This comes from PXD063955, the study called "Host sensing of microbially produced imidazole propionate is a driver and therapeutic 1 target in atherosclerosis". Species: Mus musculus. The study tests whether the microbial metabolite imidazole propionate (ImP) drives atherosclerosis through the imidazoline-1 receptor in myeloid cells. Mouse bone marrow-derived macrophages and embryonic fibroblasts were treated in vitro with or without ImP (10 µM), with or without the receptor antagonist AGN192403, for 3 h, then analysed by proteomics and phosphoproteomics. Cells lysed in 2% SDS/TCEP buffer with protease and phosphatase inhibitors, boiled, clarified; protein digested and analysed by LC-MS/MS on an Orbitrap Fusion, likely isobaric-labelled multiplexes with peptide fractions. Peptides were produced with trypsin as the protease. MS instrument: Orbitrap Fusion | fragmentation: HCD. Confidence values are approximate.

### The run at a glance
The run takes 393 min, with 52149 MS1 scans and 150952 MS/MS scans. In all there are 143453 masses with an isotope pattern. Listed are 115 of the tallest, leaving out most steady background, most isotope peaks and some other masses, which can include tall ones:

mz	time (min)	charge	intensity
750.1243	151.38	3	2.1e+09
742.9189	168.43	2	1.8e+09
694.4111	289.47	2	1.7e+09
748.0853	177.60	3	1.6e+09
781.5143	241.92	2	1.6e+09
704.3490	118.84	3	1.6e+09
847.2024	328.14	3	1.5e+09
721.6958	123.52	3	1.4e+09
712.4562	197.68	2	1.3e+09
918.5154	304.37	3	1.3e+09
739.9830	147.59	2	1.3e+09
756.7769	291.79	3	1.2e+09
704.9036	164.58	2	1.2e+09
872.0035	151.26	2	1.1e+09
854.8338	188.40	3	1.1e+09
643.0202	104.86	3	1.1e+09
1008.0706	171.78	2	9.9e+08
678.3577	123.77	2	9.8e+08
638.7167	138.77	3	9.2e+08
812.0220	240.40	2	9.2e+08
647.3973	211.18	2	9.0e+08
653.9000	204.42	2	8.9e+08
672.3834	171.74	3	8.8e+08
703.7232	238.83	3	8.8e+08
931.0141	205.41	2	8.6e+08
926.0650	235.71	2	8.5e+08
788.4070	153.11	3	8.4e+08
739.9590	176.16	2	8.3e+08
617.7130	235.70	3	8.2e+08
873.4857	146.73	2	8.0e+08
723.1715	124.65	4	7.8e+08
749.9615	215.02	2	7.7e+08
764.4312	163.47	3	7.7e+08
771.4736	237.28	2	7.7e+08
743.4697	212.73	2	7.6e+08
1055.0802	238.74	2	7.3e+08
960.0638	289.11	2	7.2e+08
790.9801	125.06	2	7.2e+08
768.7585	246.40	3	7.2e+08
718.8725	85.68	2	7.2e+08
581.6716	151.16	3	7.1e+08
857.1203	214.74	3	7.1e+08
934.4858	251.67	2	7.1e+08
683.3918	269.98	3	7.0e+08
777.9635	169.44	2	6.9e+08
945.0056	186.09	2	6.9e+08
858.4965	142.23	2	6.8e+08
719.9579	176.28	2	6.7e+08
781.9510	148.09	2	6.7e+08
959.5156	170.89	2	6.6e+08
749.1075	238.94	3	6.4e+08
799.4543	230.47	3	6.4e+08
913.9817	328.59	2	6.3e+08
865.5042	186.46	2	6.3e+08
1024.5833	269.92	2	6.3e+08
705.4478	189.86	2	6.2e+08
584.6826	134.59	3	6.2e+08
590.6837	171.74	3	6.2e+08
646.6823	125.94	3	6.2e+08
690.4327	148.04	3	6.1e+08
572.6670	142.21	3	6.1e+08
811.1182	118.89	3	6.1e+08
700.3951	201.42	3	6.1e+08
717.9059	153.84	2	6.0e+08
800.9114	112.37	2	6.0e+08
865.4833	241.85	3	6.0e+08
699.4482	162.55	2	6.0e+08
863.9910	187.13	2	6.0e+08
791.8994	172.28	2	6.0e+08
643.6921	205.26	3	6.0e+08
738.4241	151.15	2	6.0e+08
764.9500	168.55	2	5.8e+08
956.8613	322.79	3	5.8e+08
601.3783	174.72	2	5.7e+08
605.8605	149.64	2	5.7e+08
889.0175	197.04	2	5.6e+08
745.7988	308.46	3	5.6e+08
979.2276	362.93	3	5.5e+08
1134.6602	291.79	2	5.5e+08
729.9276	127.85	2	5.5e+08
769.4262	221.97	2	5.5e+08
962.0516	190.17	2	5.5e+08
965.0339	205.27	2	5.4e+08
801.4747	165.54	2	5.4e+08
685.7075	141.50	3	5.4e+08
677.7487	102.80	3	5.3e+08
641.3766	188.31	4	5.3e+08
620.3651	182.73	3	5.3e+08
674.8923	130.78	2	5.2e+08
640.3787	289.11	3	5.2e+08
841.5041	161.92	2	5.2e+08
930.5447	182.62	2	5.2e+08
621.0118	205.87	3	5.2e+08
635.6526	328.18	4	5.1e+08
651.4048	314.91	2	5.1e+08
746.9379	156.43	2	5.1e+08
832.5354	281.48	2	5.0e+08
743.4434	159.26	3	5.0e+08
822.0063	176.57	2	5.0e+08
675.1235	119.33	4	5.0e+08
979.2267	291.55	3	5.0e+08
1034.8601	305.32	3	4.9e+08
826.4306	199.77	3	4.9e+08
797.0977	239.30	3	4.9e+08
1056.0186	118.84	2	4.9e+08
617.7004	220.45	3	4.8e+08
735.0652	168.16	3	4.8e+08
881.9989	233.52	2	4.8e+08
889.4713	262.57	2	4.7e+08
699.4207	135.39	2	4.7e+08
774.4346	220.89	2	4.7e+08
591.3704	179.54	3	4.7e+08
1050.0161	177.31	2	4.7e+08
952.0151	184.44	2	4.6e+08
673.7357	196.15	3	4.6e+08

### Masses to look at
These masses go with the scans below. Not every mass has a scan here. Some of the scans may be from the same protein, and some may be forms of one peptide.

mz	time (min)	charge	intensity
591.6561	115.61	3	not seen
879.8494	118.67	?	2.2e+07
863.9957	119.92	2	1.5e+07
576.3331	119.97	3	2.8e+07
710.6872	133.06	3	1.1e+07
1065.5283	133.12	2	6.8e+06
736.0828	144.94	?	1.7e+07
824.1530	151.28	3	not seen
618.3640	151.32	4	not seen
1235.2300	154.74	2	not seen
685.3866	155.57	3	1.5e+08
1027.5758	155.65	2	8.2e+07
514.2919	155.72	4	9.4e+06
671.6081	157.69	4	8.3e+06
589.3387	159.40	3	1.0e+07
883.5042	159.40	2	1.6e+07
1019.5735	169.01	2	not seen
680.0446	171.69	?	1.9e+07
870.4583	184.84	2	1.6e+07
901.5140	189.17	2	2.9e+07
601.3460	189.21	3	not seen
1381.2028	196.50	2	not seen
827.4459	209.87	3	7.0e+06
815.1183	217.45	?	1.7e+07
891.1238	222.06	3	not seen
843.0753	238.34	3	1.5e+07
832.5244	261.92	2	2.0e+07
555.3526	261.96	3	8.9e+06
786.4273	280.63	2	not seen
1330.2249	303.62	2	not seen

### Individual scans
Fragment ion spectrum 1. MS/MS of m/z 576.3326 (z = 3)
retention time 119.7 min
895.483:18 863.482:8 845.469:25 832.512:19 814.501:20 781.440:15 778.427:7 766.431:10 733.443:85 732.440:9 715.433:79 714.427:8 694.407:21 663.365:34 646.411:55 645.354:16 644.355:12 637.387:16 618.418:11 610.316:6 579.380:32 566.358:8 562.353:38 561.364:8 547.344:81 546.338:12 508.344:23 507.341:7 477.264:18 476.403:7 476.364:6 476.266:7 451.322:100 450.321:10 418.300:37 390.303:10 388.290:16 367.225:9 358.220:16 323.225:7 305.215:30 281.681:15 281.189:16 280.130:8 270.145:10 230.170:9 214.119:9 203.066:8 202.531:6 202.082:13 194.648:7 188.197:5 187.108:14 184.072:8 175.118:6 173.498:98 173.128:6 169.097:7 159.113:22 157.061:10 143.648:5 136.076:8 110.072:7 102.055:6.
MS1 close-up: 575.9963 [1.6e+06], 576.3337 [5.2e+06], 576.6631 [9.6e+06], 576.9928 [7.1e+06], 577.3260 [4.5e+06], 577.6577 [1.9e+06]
Fragment matches:
| m/z | ion |
|---|---|
| 102.055 | imm E |
| 159.113 | internal VS-CO |
| 169.097 | internal VS-H2O |
| 184.072 | internal NS-H2O |
| 187.108 | internal VS |
| 202.082 | internal NS |
| 203.066 | internal SD |
| 214.119 | internal VN |
| 281.681 | y2-NH3++ |
| 305.215 | whole tag |
| 390.303 | a1 |
| 418.300 | b1 |
| 451.322 | y1 |
| 547.344 | b2 |
| 562.353 | y2-NH3 |
| 579.380 | y2 |
| 618.418 | a3 |
| 646.411 | b3 |
| 694.407 | y3 |
| 715.433 | b4-H2O |
| 733.443 | b4 |
| 781.440 | y4 |
| 814.501 | b5-H2O |
| 832.512 | b5 |
| 895.483 | y5 |
Sequences that fit:
#1 (tmtpro)-LEVSVNSDQK(tmtpro) | 0.99
Protein: Integrin alpha-V (Itgav, P43406)
Another precursor seems to contribute: (tmtpro)-GDVSISVEEGK(tmtpro) (3+, m/z 576.66): b2 477.264, y2 508.344, y3 637.387, b4 663.365, y4 766.431, b6 863.482

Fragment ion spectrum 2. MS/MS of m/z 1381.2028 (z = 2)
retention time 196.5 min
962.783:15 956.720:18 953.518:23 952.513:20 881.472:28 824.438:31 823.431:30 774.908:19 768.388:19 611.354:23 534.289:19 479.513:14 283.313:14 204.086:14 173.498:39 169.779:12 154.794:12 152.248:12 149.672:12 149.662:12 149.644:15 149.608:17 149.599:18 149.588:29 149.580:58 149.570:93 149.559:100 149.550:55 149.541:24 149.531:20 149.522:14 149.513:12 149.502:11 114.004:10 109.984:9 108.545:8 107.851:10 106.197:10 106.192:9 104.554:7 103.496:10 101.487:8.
Fragment matches:
| m/z | ion |
|---|---|
| 534.289 | b3 |
| 611.354 | y2 |
| 768.388 | b5 |
| 823.431 | y4 |
| 824.438 | y4 iso1 |
| 881.472 | b6 |
| 952.513 | b7 |
| 953.518 | b7 iso1 |
Sequences that fit:
#1 (tmtpro)-GGDYALAPGSQTSDLSLPDC(cam)K(tmtpro) with an M+1 precursor | 0.75
Protein: a variant or close relative of H-2 class I histocompatibility antigen, D-B alpha chain (H2-D1, P01899), if the peptide is right

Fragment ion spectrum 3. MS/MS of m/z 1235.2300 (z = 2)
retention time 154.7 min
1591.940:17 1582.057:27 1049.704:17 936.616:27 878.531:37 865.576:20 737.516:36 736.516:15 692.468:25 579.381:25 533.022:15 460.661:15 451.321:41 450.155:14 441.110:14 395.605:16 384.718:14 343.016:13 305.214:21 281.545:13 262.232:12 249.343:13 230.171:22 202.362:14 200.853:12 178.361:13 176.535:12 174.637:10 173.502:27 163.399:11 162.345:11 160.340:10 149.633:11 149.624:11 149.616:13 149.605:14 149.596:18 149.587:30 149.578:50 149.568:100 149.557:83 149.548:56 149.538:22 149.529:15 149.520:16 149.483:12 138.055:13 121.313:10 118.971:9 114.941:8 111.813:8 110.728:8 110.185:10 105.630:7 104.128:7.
Fragment matches:
| m/z | ion |
|---|---|
| 305.214 | whole tag |
| 451.321 | y1 |
| 579.381 | y2 |
| 692.468 | y3 |
| 737.516 | b1 |
| 865.576 | b3 |
| 878.531 | y5 |
| 936.616 | b4 |
| 1049.704 | b5 |
| 1591.940 | b10 |
Sequences that fit:
#1 (tmtpro)-K(tmtpro)GAAIEALNDGELQK(tmtpro) | 0.99
Protein: Hsc70-interacting protein (St13, Q99L47)

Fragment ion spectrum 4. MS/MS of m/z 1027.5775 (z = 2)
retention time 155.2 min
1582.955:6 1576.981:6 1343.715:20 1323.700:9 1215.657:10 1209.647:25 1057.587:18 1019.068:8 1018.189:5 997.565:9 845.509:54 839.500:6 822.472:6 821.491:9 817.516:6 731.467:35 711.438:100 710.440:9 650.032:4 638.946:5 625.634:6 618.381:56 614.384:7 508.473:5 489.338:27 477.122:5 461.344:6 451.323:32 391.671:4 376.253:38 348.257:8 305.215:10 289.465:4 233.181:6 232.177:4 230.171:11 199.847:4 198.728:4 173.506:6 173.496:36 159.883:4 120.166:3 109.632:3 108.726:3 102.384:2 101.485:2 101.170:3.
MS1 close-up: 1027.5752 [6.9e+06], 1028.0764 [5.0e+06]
Fragment matches:
| m/z | ion |
|---|---|
| 305.215 | whole tag |
| 348.257 | a1 |
| 376.253 | b1 |
| 451.323 | y1 |
| 461.344 | a2 |
| 489.338 | b2 |
| 614.384 | y2 |
| 618.381 | b3 |
| 711.438 | y3 |
| 731.467 | b4 |
| 817.516 | a5 |
| 821.491 | y4-H2O |
| 822.472 | y4-NH3 |
| 839.500 | y4 |
| 845.509 | b5 |
| 997.565 | y6 |
| 1019.068 | precursor-NH3++ |
| 1057.587 | b7 |
| 1209.647 | y8 |
| 1215.657 | b9 |
| 1323.700 | y9 |
| 1343.715 | b10 |
Sequences that fit:
#1 (tmtpro)-AIEINPDSAQPYK(tmtpro) | 0.99
Protein: Hsc70-interacting protein (St13, Q99L47)

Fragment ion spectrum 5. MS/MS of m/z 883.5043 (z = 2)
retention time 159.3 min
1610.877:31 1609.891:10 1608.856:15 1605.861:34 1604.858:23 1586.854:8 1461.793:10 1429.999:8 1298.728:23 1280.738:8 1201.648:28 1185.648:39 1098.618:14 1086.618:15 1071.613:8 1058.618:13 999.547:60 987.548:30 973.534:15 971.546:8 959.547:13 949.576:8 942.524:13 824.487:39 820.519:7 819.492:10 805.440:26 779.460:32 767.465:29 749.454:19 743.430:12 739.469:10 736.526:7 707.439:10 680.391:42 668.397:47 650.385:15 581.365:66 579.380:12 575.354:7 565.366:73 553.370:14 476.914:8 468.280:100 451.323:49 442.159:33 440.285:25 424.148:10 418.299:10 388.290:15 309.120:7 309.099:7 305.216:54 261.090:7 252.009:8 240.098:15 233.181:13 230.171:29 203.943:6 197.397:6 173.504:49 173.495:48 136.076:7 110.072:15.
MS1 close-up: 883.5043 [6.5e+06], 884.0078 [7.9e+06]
Fragment matches:
| m/z | ion |
|---|---|
| 136.076 | imm Y |
| 305.216 | whole tag |
| 440.285 | a1 |
| 451.323 | y1 |
| 468.280 | b1 |
| 553.370 | a2 |
| 565.366 | y2 |
| 581.365 | b2 |
| 650.385 | b3-H2O |
| 668.397 | b3 |
| 680.391 | y3 |
| 739.469 | a4 |
| 749.454 | b4-H2O |
| 767.465 | b4 |
| 779.460 | y4 |
| 824.487 | b5 |
| 942.524 | y5 |
| 987.548 | b6 |
| 999.547 | y6 |
| 1058.618 | a7 |
| 1086.618 | b7 |
| 1098.618 | y7 |
| 1185.648 | y8 |
| 1201.648 | b8 |
| 1298.728 | y9 |
Sequences that fit:
#1 (tmtpro)-YISVGYVDNK(tmtpro) | 0.99
Protein: H-2 class I histocompatibility antigen, D-B alpha chain (H2-D1, P01899) (or a close relative)

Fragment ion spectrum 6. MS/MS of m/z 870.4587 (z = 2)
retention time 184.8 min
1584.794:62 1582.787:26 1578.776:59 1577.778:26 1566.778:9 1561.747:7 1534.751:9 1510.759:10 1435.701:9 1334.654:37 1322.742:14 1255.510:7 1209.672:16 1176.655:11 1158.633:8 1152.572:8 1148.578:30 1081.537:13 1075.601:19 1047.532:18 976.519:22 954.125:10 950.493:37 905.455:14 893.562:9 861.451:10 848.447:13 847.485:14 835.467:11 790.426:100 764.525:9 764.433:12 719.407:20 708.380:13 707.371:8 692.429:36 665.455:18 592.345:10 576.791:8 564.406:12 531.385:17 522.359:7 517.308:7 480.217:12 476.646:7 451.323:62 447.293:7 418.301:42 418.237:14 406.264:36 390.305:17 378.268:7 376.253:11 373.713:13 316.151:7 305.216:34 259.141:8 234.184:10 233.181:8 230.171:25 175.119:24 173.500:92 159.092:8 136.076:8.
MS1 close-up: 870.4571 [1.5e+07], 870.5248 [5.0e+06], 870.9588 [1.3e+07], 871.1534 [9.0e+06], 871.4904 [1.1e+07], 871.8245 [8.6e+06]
Fragment matches:
| m/z | ion |
|---|---|
| 159.092 | imm W |
| 175.119 | y1 |
| 259.141 | y2-NH3 |
| 305.216 | whole tag |
| 378.268 | a1 |
| 406.264 | b1 |
| 517.308 | y4 |
| 592.345 | b2 |
| 764.433 | b4 |
| 790.426 | y7 |
| 835.467 | b5 |
| 861.451 | precursor-H2O++ |
| 905.455 | y8 |
| 950.493 | b6 |
| 1047.532 | y10 |
| 1081.537 | b7 |
| 1148.578 | y11 |
| 1152.572 | b8 |
| 1334.654 | y12 |
Sequences that fit:
#1 (tmtpro)-TWTAADMAAQITR | 0.99
Protein: H-2 class I histocompatibility antigen, D-B alpha chain (H2-D1, P01899) (or a close relative)
Another precursor seems to contribute: (tmtpro)-LLSNDEVTIK(tmtpro) (2+, m/z 870.53): y1 451.323, b2 531.385, y2 564.406, y3 665.455, y4 764.525, b5 847.485, y5 893.562, b7 1075.601, b8 1176.655, y8 1209.672

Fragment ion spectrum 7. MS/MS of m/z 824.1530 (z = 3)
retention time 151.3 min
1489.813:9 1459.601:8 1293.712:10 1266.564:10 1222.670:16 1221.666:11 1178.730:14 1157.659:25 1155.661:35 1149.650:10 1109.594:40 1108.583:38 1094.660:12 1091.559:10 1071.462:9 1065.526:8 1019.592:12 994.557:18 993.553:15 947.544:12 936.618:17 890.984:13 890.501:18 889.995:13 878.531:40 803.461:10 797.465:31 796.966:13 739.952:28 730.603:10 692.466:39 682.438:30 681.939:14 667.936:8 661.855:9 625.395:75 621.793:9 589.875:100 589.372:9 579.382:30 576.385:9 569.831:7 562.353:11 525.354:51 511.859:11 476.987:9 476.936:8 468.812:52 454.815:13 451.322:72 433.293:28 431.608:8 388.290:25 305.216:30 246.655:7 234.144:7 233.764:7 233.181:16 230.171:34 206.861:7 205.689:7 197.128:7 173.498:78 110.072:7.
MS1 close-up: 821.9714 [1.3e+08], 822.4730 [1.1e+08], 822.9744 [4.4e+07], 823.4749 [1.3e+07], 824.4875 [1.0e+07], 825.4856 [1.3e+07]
Against scan 3, this peptide measures about 0.99 Da heavier. The peaks in common include that scan's b4, y1, y2, y3 and y5.
Fragment matches:
| m/z | ion |
|---|---|
| 305.216 | whole tag |
| 433.293 | b3++ |
| 451.322 | y1 |
| 468.812 | b4++ |
| 525.354 | b5++ |
| 562.353 | y2-NH3 |
| 579.382 | y2 |
| 589.875 | b6++ |
| 625.395 | b7++ |
| 681.939 | b8++ |
| 692.466 | y3 |
| 796.966 | b10++ |
| 878.531 | y5 |
| 889.995 | b12++ |
| 890.501 | b12++ iso1 |
| 936.618 | b4 |
| 993.553 | y6 |
| 994.557 | y6 iso1 |
| 1091.559 | y7-NH3 |
| 1108.583 | y7 |
| 1109.594 | y7 iso1 |
| 1221.666 | y8 |
| 1222.670 | y8 iso1 |
Sequences that fit:
#1 (tmtpro)-K(tmtpro)GAAIEALN(deam)DGELQK(tmtpro) | 0.95
Protein: Hsc70-interacting protein (St13, Q99L47)

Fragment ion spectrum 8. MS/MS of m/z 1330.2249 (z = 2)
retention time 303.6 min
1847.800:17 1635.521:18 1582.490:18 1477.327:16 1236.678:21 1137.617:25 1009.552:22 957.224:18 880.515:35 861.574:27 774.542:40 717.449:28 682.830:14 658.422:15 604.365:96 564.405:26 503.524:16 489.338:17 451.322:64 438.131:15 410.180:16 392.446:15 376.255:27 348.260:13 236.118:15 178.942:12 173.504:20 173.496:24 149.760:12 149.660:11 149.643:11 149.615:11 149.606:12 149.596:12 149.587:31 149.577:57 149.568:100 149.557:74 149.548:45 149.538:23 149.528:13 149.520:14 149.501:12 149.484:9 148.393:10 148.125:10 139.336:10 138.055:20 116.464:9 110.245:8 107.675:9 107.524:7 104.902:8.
Fragment matches:
| m/z | ion |
|---|---|
| 348.260 | a1 |
| 376.255 | b1 |
| 451.322 | y1 |
| 489.338 | b2 |
| 564.405 | y2 |
| 604.365 | b3 |
| 717.449 | b4 |
| 774.542 | y4 |
| 861.574 | y5 |
| 880.515 | b5 |
| 1009.552 | b6 |
| 1137.617 | b7 |
| 1236.678 | b8 |
Sequences that fit:
#1 (tmtpro)-AIDIYEQVGTSAMDSPLLK(tmtpro) | 0.99
Protein: Alpha-soluble NSF attachment protein (Napa, Q9DB05)

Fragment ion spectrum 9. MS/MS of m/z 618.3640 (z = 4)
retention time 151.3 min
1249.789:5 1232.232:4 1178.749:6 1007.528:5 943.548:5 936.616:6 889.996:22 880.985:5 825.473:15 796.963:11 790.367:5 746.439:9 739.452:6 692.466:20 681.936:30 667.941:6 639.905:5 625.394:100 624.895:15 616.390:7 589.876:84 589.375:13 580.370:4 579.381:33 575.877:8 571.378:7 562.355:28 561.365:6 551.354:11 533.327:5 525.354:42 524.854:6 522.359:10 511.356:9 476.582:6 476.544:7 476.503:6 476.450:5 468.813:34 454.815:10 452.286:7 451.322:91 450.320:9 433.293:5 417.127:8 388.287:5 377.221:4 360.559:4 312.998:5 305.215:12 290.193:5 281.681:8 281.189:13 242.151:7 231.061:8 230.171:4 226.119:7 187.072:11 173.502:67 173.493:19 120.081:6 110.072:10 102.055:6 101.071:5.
Same neutral mass as scan 7, in a different charge state and at about the same time. Shared peaks include scan 7's b6++, b7++, b8++, b10++, b12++, y1, y2 and y3.
Fragment matches:
| m/z | ion |
|---|---|
| 101.071 | imm Q |
| 102.055 | imm E |
| 187.072 | internal GE |
| 231.061 | internal N(deam)D |
| 242.151 | internal LQ |
| 281.681 | y2-NH3++ |
| 290.193 | y2++ |
| 305.215 | whole tag |
| 417.127 | internal N(deam)DGE |
| 433.293 | b3++ |
| 451.322 | y1 |
| 468.813 | b4++ |
| 525.354 | b5++ |
| 562.355 | y2-NH3 |
| 579.381 | y2 |
| 589.876 | b6++ |
| 616.390 | b7-H2O++ |
| 625.394 | b7++ |
| 681.936 | b8++ |
| 692.466 | y3 |
| 739.452 | b9++ |
| 796.963 | b10++ |
| 825.473 | b11++ |
| 880.985 | b12-H2O++ |
| 889.996 | b12++ |
| 936.616 | b4 |
| 1178.749 | b6 |
| 1249.789 | b7 |
Sequences that fit:
#1 (tmtpro)-K(tmtpro)GAAIEALN(deam)DGELQK(tmtpro) | 0.98
Protein: Hsc70-interacting protein (St13, Q99L47)

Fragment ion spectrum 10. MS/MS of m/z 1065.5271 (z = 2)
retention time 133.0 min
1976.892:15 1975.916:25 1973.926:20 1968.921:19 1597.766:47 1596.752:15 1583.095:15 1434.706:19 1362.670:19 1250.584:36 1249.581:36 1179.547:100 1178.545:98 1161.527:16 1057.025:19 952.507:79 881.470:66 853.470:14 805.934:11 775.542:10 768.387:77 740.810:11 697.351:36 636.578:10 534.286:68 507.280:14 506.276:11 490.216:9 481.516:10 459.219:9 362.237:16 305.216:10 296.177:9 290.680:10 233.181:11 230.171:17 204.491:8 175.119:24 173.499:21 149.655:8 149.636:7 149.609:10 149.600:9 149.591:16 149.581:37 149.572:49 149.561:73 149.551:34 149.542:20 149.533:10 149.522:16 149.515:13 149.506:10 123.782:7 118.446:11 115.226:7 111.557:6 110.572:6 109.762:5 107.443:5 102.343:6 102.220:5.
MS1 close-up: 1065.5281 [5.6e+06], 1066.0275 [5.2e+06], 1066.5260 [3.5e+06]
Fragment matches:
| m/z | ion |
|---|---|
| 175.119 | y1 |
| 305.216 | whole tag |
| 362.237 | b1 |
| 506.276 | y4 |
| 534.286 | b3 |
| 697.351 | b4 |
| 768.387 | b5 |
| 853.470 | a6 |
| 881.470 | b6 |
| 952.507 | b7 |
| 1161.527 | y11-NH3 |
| 1178.545 | y11 |
| 1179.547 | y11 iso1 |
| 1249.581 | y12 |
| 1250.584 | y12 iso1 |
| 1362.670 | y13 |
Sequences that fit:
#1 (tmtpro)-GGDYALAPGSQSSEMSLR | 0.90
Protein: H-2 class I histocompatibility antigen, D-B alpha chain (H2-D1, P01899) (or a close relative)

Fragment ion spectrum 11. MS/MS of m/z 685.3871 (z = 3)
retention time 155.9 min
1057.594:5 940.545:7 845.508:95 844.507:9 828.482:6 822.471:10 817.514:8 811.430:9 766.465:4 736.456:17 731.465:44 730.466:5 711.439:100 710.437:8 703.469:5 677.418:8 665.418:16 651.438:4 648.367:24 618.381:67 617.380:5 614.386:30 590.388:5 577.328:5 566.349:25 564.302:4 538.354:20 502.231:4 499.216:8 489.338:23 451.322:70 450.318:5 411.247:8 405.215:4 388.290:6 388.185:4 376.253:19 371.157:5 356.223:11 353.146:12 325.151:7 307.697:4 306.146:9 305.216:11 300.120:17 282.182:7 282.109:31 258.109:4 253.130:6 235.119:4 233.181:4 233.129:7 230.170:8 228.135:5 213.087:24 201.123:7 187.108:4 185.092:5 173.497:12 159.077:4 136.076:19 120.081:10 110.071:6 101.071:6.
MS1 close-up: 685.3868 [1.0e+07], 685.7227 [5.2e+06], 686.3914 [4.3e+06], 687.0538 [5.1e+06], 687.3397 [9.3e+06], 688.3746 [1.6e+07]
Same neutral mass as scan 4, at another charge. Shared peaks include scan 4's b2, b3, b4, b5, b7, y1, y2 and y3.
Fragment matches:
| m/z | ion |
|---|---|
| 101.071 | imm Q |
| 136.076 | imm Y |
| 159.077 | internal SA |
| 185.092 | internal PD-CO |
| 213.087 | internal PD |
| 228.135 | internal IN |
| 282.109 | internal PDS-H2O |
| 300.120 | internal PDS |
| 305.216 | whole tag |
| 307.697 | y2++ |
| 356.223 | y3++ |
| 371.157 | internal PDSA |
| 376.253 | b1 |
| 451.322 | y1 |
| 489.338 | b2 |
| 499.216 | internal PDSAQ |
| 590.388 | a3 |
| 614.386 | y2 |
| 618.381 | b3 |
| 703.469 | a4 |
| 711.439 | y3 |
| 731.465 | b4 |
| 817.514 | a5 |
| 822.471 | y4-NH3 |
| 828.482 | b5-NH3 |
| 845.508 | b5 |
| 1057.594 | b7 |
Sequences that fit:
#1 (tmtpro)-AIEINPDSAQPYK(tmtpro) | 0.99
Protein: Hsc70-interacting protein (St13, Q99L47)

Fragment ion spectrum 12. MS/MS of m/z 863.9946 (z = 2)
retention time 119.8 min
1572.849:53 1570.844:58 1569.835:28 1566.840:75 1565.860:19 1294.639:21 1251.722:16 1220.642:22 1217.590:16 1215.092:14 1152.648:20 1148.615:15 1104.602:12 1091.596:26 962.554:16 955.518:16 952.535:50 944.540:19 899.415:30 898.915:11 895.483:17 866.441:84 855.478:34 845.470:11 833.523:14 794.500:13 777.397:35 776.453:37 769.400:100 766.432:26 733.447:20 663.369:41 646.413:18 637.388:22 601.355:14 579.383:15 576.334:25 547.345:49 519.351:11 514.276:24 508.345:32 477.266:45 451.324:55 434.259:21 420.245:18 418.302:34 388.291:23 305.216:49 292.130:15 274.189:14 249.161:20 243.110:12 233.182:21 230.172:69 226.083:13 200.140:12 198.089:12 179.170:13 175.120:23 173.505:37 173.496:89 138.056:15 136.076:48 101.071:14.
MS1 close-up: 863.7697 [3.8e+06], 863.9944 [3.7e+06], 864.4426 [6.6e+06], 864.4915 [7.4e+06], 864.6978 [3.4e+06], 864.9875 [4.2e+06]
Same neutral mass as scan 1, in a different charge state and at about the same time. Recurring here: scan 1's b1, b2, b3, b4, y1, y2 and y5.
Fragment matches:
| m/z | ion |
|---|---|
| 101.071 | imm Q |
| 305.216 | whole tag |
| 418.302 | b1 |
| 451.324 | y1 |
| 519.351 | a2 |
| 547.345 | b2 |
| 579.383 | y2 |
| 646.413 | b3 |
| 733.447 | b4 |
| 895.483 | y5 |
| 1148.615 | b8 |
Sequences that fit:
#1 (tmtpro)-LEVSVNSDQK(tmtpro) | 0.90
Protein: Integrin alpha-V (Itgav, P43406)

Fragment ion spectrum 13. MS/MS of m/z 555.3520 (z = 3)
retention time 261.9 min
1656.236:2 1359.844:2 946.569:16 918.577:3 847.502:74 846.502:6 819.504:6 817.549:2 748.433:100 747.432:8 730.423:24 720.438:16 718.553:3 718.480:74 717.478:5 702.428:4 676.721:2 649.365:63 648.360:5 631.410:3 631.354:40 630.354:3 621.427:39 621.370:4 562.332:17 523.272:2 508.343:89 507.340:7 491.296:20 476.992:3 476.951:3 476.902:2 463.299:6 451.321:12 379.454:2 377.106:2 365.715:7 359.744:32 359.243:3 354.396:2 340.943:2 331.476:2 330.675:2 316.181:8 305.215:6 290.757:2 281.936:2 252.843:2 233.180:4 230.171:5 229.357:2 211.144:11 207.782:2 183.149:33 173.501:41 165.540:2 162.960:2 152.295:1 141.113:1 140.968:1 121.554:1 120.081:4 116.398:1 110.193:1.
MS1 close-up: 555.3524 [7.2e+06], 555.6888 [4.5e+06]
Fragment matches:
| m/z | ion |
|---|---|
| 183.149 | internal PL-CO |
| 211.144 | internal PL |
| 305.215 | whole tag |
| 359.744 | y4++ |
| 451.321 | y1 |
| 463.299 | a1 |
| 491.296 | b1 |
| 508.343 | y2 |
| 562.332 | b2 |
| 621.370 | a3 |
| 621.427 | y3 |
| 631.354 | b3-H2O |
| 649.365 | b3 |
| 718.480 | y4 |
| 720.438 | a4 |
| 730.423 | b4-H2O |
| 748.433 | b4 |
| 817.549 | y5 |
| 819.504 | a5 |
| 847.502 | b5 |
| 918.577 | a6 |
| 946.569 | b6 |
Sequences that fit:
#1 (tmtpro)-WASVVVPLGK(tmtpro) | 0.99
Protein: H-2 class I histocompatibility antigen, D-B alpha chain (H2-D1, P01899) (or a close relative)

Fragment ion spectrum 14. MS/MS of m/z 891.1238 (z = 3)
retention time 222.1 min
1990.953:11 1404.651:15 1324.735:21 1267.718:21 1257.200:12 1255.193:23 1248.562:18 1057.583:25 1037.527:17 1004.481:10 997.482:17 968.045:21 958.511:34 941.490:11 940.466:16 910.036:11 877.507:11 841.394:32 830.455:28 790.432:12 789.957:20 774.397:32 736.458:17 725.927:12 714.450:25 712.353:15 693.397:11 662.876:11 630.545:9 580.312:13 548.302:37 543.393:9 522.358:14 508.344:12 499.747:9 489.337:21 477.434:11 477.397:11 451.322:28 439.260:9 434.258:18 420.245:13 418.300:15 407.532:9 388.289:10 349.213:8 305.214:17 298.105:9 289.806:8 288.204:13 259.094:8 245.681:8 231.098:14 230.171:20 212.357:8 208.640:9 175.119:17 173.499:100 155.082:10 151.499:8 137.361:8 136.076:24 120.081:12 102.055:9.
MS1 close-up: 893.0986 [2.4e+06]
Fragment matches:
| m/z | ion |
|---|---|
| 102.055 | imm E |
| 136.076 | imm Y |
| 175.119 | y1 |
| 288.204 | y2 |
| 305.214 | whole tag |
| 434.258 | b1 |
| 548.302 | b2 |
| 580.312 | y4 |
| 662.876 | y11++ |
| 693.397 | y5 |
| 774.397 | b4 |
| 830.455 | y6 |
| 941.490 | y7-NH3 |
| 958.511 | y7 |
| 1004.481 | b6 |
| 1037.527 | b16-H2O++ |
| 1057.583 | y8 |
| 1248.562 | b8 |
| 1267.718 | y10 |
| 1324.735 | y11 |
| 1404.651 | b10 |
Sequences that fit:
#1 (tmtpro)-ENPETEEDVGPIVQHIYELR | 0.99
Protein: Integrin alpha-V (Itgav, P43406)

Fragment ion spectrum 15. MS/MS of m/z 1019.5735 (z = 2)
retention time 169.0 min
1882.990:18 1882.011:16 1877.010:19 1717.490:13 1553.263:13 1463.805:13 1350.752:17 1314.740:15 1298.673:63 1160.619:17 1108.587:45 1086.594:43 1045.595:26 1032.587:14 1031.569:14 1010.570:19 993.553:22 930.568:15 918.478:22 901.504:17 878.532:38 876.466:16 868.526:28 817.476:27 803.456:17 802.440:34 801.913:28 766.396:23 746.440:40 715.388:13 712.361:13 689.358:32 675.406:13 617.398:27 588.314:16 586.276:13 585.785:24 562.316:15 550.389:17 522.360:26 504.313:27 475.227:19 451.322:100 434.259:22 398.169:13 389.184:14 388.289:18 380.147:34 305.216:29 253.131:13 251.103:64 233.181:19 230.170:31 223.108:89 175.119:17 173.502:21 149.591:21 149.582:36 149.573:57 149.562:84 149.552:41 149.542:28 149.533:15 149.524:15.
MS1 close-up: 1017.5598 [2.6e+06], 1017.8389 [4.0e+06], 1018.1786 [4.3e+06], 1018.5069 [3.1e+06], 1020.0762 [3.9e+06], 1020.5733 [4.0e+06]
Compared with scan 9, the neutral mass is about 432.29 Da lighter. Shared peaks include that scan's y1. Moved by the same mass: scan 9's b4 to 504.313 (b3 here), b6 to 746.440 (b5 here), b7 to 817.476 (b6 here).
Fragment matches:
| m/z | ion |
|---|---|
| 305.216 | whole tag |
| 451.322 | y1 |
| 504.313 | b3 |
| 617.398 | b4 |
| 746.440 | b5 |
| 817.476 | b6 |
| 878.532 | y5 |
| 930.568 | b7 |
| 993.553 | y6 |
| 1010.570 | precursor-H2O++ |
| 1045.595 | b8 |
| 1108.587 | y7 |
| 1160.619 | b9 |
Sequences that fit:
#1 (tmtpro)-GAAIEALN(deam)DGELQK(tmtpro) | 0.99
Protein: Hsc70-interacting protein (St13, Q99L47)

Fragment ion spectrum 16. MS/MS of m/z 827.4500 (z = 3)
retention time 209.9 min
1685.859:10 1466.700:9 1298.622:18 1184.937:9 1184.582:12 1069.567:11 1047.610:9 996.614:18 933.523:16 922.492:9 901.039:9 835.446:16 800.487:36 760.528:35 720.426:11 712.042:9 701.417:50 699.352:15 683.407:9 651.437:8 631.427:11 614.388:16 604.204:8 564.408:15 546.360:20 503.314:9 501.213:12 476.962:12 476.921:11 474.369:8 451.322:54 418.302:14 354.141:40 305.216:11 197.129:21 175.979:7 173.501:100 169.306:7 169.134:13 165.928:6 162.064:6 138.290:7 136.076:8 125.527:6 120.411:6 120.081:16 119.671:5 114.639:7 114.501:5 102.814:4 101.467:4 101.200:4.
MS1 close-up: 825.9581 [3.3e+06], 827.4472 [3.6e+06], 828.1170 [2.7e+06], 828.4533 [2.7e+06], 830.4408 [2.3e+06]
Fragment matches:
| m/z | ion |
|---|---|
| 120.081 | imm F |
| 136.076 | imm Y |
| 169.134 | internal PV-CO |
| 197.129 | internal PV |
| 305.216 | whole tag |
| 418.302 | b1 |
| 451.322 | y1 |
| 546.360 | b2 |
| 614.388 | y2 |
| 683.407 | y3-H2O |
| 701.417 | y3 |
| 720.426 | b4 |
| 800.487 | y4 |
| 835.446 | b5 |
| 922.492 | b6 |
| 996.614 | y6 |
| 1069.567 | b7 |
| 1184.582 | b8 |
| 1298.622 | b9 |
| 1466.700 | b11-H2O |
Sequences that fit:
#1 (tmtpro)-IQSSN(deam)SFDNVSPVVSYK(tmtpro) | 0.90
Protein: Integrin alpha-V (Itgav, P43406)

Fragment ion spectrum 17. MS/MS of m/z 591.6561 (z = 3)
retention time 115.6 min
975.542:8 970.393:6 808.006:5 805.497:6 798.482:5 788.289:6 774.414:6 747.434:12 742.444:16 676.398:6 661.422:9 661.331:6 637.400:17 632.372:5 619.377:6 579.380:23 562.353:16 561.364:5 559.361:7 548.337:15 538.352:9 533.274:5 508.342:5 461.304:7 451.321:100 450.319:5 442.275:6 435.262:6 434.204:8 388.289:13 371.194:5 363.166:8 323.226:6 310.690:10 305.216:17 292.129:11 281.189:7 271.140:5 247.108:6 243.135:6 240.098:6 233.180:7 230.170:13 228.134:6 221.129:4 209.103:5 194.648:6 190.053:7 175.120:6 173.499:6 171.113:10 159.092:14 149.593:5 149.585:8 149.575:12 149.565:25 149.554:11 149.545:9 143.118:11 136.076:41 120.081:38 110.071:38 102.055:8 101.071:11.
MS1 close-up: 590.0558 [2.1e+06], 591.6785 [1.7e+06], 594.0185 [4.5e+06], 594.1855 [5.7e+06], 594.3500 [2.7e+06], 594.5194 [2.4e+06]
Fragment matches:
| m/z | ion |
|---|---|
| 101.071 | imm Q |
| 102.055 | imm E |
| 136.076 | imm Y |
| 143.118 | a2 |
| 171.113 | b2 |
| 228.134 | b3 |
| 271.140 | internal AAQ |
| 292.129 | internal AGY |
| 305.216 | whole tag |
| 363.166 | internal AGYA |
| 371.194 | internal QLE |
| 434.204 | internal YAAQ |
| 451.321 | y1 |
| 533.274 | b6 |
| 562.353 | y2-NH3 |
| 579.380 | y2 |
| 661.331 | b7 |
| 742.444 | y3 |
| 774.414 | b8 |
Sequences that fit:
#1 VAGYAAQLEQYQK(tmtpro) | 0.99
Protein: Alpha-soluble NSF attachment protein (Napa, Q9DB05)

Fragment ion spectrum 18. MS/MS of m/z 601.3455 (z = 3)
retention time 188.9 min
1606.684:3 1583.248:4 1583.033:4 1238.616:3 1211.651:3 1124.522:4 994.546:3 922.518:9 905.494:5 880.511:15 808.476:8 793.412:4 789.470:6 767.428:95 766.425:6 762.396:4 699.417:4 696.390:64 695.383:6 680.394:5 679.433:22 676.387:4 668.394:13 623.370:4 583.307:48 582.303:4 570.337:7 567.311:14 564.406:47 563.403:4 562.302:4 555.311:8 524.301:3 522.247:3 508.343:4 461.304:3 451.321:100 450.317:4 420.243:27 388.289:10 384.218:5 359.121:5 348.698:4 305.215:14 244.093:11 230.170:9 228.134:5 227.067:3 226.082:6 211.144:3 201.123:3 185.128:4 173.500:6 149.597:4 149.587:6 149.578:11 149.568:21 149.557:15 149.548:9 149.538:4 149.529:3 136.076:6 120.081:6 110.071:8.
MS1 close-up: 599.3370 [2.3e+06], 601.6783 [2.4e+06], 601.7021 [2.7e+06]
Fragment matches:
| m/z | ion |
|---|---|
| 136.076 | imm Y |
| 185.128 | internal IA |
| 226.082 | internal NE-H2O |
| 228.134 | internal LN |
| 244.093 | internal NE |
| 305.215 | whole tag |
| 359.121 | internal NED |
| 420.243 | b1 |
| 451.321 | y1 |
| 555.311 | a2 |
| 564.406 | y2 |
| 583.307 | b2 |
| 668.394 | a3 |
| 679.433 | y3 |
| 696.390 | b3 |
| 767.428 | b4 |
| 808.476 | y4 |
| 880.511 | b5 |
| 905.494 | y5-NH3 |
| 922.518 | y5 |
| 994.546 | b6 |
| 1238.616 | b8 |
Sequences that fit:
#1 (tmtpro)-DYIALNEDLK(tmtpro) | 0.65
#2 (tmtpro)-DYLALNEDLK(tmtpro) | 0.35
The I/L forms fit the peaks equally well.
Protein: H-2 class I histocompatibility antigen, D-B alpha chain (H2-D1, P01899) (or a close relative)

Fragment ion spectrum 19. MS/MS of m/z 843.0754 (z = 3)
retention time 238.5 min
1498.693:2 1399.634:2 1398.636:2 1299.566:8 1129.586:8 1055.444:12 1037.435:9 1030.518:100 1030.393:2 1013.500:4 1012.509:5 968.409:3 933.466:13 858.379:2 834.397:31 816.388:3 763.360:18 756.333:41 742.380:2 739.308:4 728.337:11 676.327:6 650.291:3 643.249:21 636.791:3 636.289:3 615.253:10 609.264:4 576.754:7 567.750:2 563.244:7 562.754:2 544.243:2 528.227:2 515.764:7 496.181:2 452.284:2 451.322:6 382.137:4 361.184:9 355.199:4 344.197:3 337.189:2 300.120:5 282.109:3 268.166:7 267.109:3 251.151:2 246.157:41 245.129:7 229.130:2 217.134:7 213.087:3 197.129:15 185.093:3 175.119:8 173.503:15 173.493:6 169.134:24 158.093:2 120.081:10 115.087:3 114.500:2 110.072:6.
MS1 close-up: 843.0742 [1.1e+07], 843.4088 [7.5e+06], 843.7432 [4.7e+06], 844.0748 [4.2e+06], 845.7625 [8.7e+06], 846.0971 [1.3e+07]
Fragment matches:
| m/z | ion |
|---|---|
| 110.072 | imm H |
| 120.081 | imm F |
| 158.093 | y1-NH3 |
| 175.119 | y1 |
| 229.130 | y2-NH3 |
| 246.157 | y2 |
| 361.184 | y3 |
| 650.291 | y12++ |
| 1055.444 | y19++ |
| 1299.566 | y12 |
| 1398.636 | y13 |
| 1399.634 | y13 iso1 |
Sequences that fit:
#1 (tmtpro)-IC(cam)ALDDHVC(cam)M(ox)AFAGLTADAR | 0.90
Protein: Proteasome subunit alpha type-8 (Psma8, Q9CWH6)

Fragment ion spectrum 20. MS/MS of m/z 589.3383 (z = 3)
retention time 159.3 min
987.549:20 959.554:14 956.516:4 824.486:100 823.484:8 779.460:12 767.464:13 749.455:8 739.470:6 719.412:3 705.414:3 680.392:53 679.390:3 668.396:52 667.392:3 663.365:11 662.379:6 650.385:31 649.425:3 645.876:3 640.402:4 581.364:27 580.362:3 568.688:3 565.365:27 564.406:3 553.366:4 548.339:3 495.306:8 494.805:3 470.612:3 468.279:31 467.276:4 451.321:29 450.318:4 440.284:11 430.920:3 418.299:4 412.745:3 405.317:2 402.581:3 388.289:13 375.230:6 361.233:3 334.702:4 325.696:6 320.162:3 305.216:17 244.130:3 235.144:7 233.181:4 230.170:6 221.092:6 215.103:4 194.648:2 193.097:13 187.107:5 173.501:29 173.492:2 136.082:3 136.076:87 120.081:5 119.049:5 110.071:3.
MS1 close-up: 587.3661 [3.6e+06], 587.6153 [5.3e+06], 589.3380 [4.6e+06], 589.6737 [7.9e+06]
Same neutral mass as scan 5, at another charge and at about the same time. Recurring here: that scan's b3, b4, b5, b6, y1, y2, y3 and y4.
Fragment matches:
| m/z | ion |
|---|---|
| 136.076 | imm Y |
| 187.107 | internal SV |
| 193.097 | internal GY-CO |
| 215.103 | internal VD |
| 221.092 | internal GY |
| 244.130 | internal SVG |
| 305.216 | whole tag |
| 320.162 | internal VGY |
| 440.284 | a1 |
| 451.321 | y1 |
| 468.279 | b1 |
| 548.339 | y2-NH3 |
| 553.366 | a2 |
| 565.365 | y2 |
| 581.364 | b2 |
| 640.402 | a3 |
| 650.385 | b3-H2O |
| 662.379 | y3-H2O |
| 663.365 | y3-NH3 |
| 668.396 | b3 |
| 680.392 | y3 |
| 739.470 | a4 |
| 749.455 | b4-H2O |
| 767.464 | b4 |
| 779.460 | y4 |
| 824.486 | b5 |
| 959.554 | a6 |
| 987.549 | b6 |
Sequences that fit:
#1 (tmtpro)-YISVGYVDNK(tmtpro) | 0.99
Protein: H-2 class I histocompatibility antigen, D-B alpha chain (H2-D1, P01899) (or a close relative)

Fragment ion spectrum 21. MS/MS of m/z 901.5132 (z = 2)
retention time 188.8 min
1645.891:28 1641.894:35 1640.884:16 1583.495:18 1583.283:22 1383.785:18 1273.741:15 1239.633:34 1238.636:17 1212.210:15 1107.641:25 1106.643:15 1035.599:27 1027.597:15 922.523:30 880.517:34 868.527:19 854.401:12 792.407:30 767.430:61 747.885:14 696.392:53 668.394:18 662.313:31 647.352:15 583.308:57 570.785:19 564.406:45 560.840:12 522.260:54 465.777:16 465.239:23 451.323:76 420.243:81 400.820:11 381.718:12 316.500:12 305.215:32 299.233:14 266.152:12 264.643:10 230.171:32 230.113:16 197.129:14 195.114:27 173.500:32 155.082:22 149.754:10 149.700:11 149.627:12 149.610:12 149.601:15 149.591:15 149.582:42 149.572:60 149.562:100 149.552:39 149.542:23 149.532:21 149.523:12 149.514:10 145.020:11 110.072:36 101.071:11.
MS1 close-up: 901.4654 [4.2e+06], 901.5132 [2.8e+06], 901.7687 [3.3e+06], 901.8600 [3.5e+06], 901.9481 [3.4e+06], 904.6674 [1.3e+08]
Fragment matches:
| m/z | ion |
|---|---|
| 305.215 | whole tag |
| 420.243 | b1 |
| 451.323 | y1 |
| 564.406 | y2 |
| 583.308 | b2 |
| 668.394 | a3 |
| 696.392 | b3 |
| 767.430 | b4 |
| 880.517 | b5 |
| 922.523 | y5 |
| 1035.599 | y6 |
| 1106.643 | y7 |
| 1238.636 | b8 |
Sequences that fit:
#1 (tmtpro)-DYIALNEDLK(tmtpro) | 0.65
#2 (tmtpro)-DYLALNEDLK(tmtpro) | 0.35
The I/L forms fit the peaks equally well.
Protein: H-2 class I histocompatibility antigen, D-B alpha chain (H2-D1, P01899) (or a close relative)

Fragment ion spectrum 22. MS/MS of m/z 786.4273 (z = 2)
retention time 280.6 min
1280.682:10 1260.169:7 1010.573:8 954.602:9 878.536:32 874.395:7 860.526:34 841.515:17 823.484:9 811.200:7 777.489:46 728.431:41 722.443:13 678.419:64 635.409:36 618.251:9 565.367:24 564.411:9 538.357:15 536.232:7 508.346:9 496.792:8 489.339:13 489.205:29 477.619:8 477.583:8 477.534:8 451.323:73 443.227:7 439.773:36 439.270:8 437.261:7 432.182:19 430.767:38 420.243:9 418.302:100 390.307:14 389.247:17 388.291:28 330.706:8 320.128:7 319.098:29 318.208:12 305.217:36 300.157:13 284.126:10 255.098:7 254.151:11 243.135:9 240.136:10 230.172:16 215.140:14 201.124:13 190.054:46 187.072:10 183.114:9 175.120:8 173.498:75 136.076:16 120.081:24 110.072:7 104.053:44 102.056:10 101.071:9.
Fragment matches:
| m/z | ion |
|---|---|
| 102.056 | imm E |
| 104.053 | imm M |
| 136.076 | imm Y |
| 190.054 | b1 |
| 255.098 | b2-CH4SO |
| 300.157 | internal ELG |
| 305.217 | whole tag |
| 319.098 | b2 |
| 432.182 | b3 |
| 451.323 | y1 |
| 489.205 | b4 |
| 565.367 | y2 |
| 618.251 | b5 |
| 728.431 | y3 |
| 841.515 | y4 |
| 954.602 | y5 |
Sequences that fit:
#1 (ac)-M(ox)ELGELLYNK(tmtpro) | 0.90
Protein: Dynactin subunit 5 (Dctn5, Q9QZB9)

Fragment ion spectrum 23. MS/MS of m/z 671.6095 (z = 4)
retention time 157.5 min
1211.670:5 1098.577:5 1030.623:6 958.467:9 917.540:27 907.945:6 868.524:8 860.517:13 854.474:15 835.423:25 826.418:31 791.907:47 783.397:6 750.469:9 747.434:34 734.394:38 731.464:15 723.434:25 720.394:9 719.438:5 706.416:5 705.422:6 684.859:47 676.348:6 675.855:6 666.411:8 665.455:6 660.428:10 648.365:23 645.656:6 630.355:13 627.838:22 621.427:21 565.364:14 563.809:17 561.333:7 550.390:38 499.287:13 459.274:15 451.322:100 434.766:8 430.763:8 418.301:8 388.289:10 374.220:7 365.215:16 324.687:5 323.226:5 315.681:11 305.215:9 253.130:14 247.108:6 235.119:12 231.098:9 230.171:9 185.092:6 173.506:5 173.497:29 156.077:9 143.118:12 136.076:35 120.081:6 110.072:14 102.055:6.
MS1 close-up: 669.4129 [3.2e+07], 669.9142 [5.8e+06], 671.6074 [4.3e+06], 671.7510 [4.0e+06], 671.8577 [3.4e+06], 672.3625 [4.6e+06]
Fragment matches:
| m/z | ion |
|---|---|
| 102.055 | imm E |
| 110.072 | imm H |
| 136.076 | imm Y |
| 231.098 | internal TE |
| 305.215 | whole tag |
| 418.301 | b1 |
| 434.766 | b5++ |
| 451.322 | y1 |
| 499.287 | b6++ |
| 550.390 | y2 |
| 563.809 | b7++ |
| 621.427 | y3 |
| 627.838 | b8++ |
| 660.428 | b3 |
| 675.855 | b9-H2O++ |
| 676.348 | b9-NH3++ |
| 684.859 | b9++ |
| 731.464 | b4 |
| 734.394 | b10++ |
| 750.469 | y4 |
| 783.397 | b11-NH3++ |
| 791.907 | b11++ |
| 826.418 | b12-H2O++ |
| 835.423 | b12++ |
| 868.524 | b5 |
| 907.945 | b13-H2O++ |
| 958.467 | b14-H2O++ |
Sequences that fit:
#1 (tmtpro)-LLEAHEEQNVDSYTEAVK(tmtpro) | 0.99
Protein: Alpha-soluble NSF attachment protein (Napa, Q9DB05)
Another precursor seems to contribute: (tmtpro)-AGQSVIGLQMGTNK(tmtpro) (3+, m/z 671.39): b3 561.333, y2 565.364, b4 648.365, y3 666.411, y4 723.434, b5 747.434, y5 854.474, b6 860.517, b7 917.540, b8 1030.623

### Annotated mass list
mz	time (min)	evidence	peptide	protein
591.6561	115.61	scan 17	VAGYAAQLEQYQK(tmtpro)	Napa
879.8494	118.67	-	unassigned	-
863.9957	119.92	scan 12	(tmtpro)-LEVSVNSDQK(tmtpro)	Itgav
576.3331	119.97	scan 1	(tmtpro)-LEVSVNSDQK(tmtpro)	Itgav
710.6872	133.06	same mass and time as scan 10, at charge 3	(tmtpro)-GGDYALAPGSQSSEMSLR	H2-D1 (or a close relative)
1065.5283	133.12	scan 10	(tmtpro)-GGDYALAPGSQSSEMSLR	H2-D1 (or a close relative)
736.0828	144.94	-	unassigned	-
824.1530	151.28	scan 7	(tmtpro)-K(tmtpro)GAAIEALN(deam)DGELQK(tmtpro)	St13
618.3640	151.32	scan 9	(tmtpro)-K(tmtpro)GAAIEALN(deam)DGELQK(tmtpro)	St13
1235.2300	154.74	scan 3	(tmtpro)-K(tmtpro)GAAIEALNDGELQK(tmtpro)	St13
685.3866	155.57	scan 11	(tmtpro)-AIEINPDSAQPYK(tmtpro)	St13
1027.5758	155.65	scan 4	(tmtpro)-AIEINPDSAQPYK(tmtpro)	St13
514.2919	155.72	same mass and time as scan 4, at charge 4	(tmtpro)-AIEINPDSAQPYK(tmtpro)	St13
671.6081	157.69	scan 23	(tmtpro)-LLEAHEEQNVDSYTEAVK(tmtpro)	Napa
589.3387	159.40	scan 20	(tmtpro)-YISVGYVDNK(tmtpro)	H2-D1 (or a close relative)
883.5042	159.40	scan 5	(tmtpro)-YISVGYVDNK(tmtpro)	H2-D1 (or a close relative)
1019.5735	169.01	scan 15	(tmtpro)-GAAIEALN(deam)DGELQK(tmtpro)	St13
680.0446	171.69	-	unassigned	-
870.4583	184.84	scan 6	(tmtpro)-TWTAADMAAQITR	H2-D1 (or a close relative)
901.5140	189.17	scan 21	(tmtpro)-DYIALNEDLK(tmtpro) (I or L uncertain)	H2-D1 (or a close relative)
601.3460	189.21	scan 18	(tmtpro)-DYIALNEDLK(tmtpro) (I or L uncertain)	H2-D1 (or a close relative)
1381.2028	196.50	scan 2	(tmtpro)-GGDYALAPGSQTSDLSLPDC(cam)K(tmtpro) with an M+1 precursor (uncertain)	a variant or close relative of H2-D1, if the peptide is right
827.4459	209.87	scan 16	(tmtpro)-IQSSN(deam)SFDNVSPVVSYK(tmtpro)	Itgav
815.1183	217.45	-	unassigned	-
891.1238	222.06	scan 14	(tmtpro)-ENPETEEDVGPIVQHIYELR	Itgav
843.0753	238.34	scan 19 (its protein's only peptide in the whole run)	(tmtpro)-IC(cam)ALDDHVC(cam)M(ox)AFAGLTADAR	Psma8 (rests on one peptide)
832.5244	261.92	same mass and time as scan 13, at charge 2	(tmtpro)-WASVVVPLGK(tmtpro)	H2-D1 (or a close relative)
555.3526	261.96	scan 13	(tmtpro)-WASVVVPLGK(tmtpro)	H2-D1 (or a close relative)
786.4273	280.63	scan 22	(ac)-M(ox)ELGELLYNK(tmtpro)	Dctn5
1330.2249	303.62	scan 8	(tmtpro)-AIDIYEQVGTSAMDSPLLK(tmtpro)	Napa

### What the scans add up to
- Scans 1, 12, 14 and 16: 3 peptides of Integrin alpha-V (Itgav, P43406). These scans cover residues 636-645, 747-763 and 794-813 of its 1044 residues.
- Scans 3, 4, 7, 9, 11 and 15: 3 peptides of Hsc70-interacting protein (St13, Q99L47). These scans cover residues 117-131 and 173-185 of its 371 residues.
- Scans 5, 6, 10, 13, 18, 20 and 21: 5 peptides of H-2 class I histocompatibility antigen, D-B alpha chain (H2-D1, P01899). These scans cover residues 46-55, 146-168, 268-277 and 341-358 of its 362 residues. Each could also come from a close relative. Scan 2 may belong here too.
- Scans 8, 17 and 23: 3 peptides of Alpha-soluble NSF attachment protein (Napa, Q9DB05). These scans cover residues 168-199 and 247-264 of its 295 residues.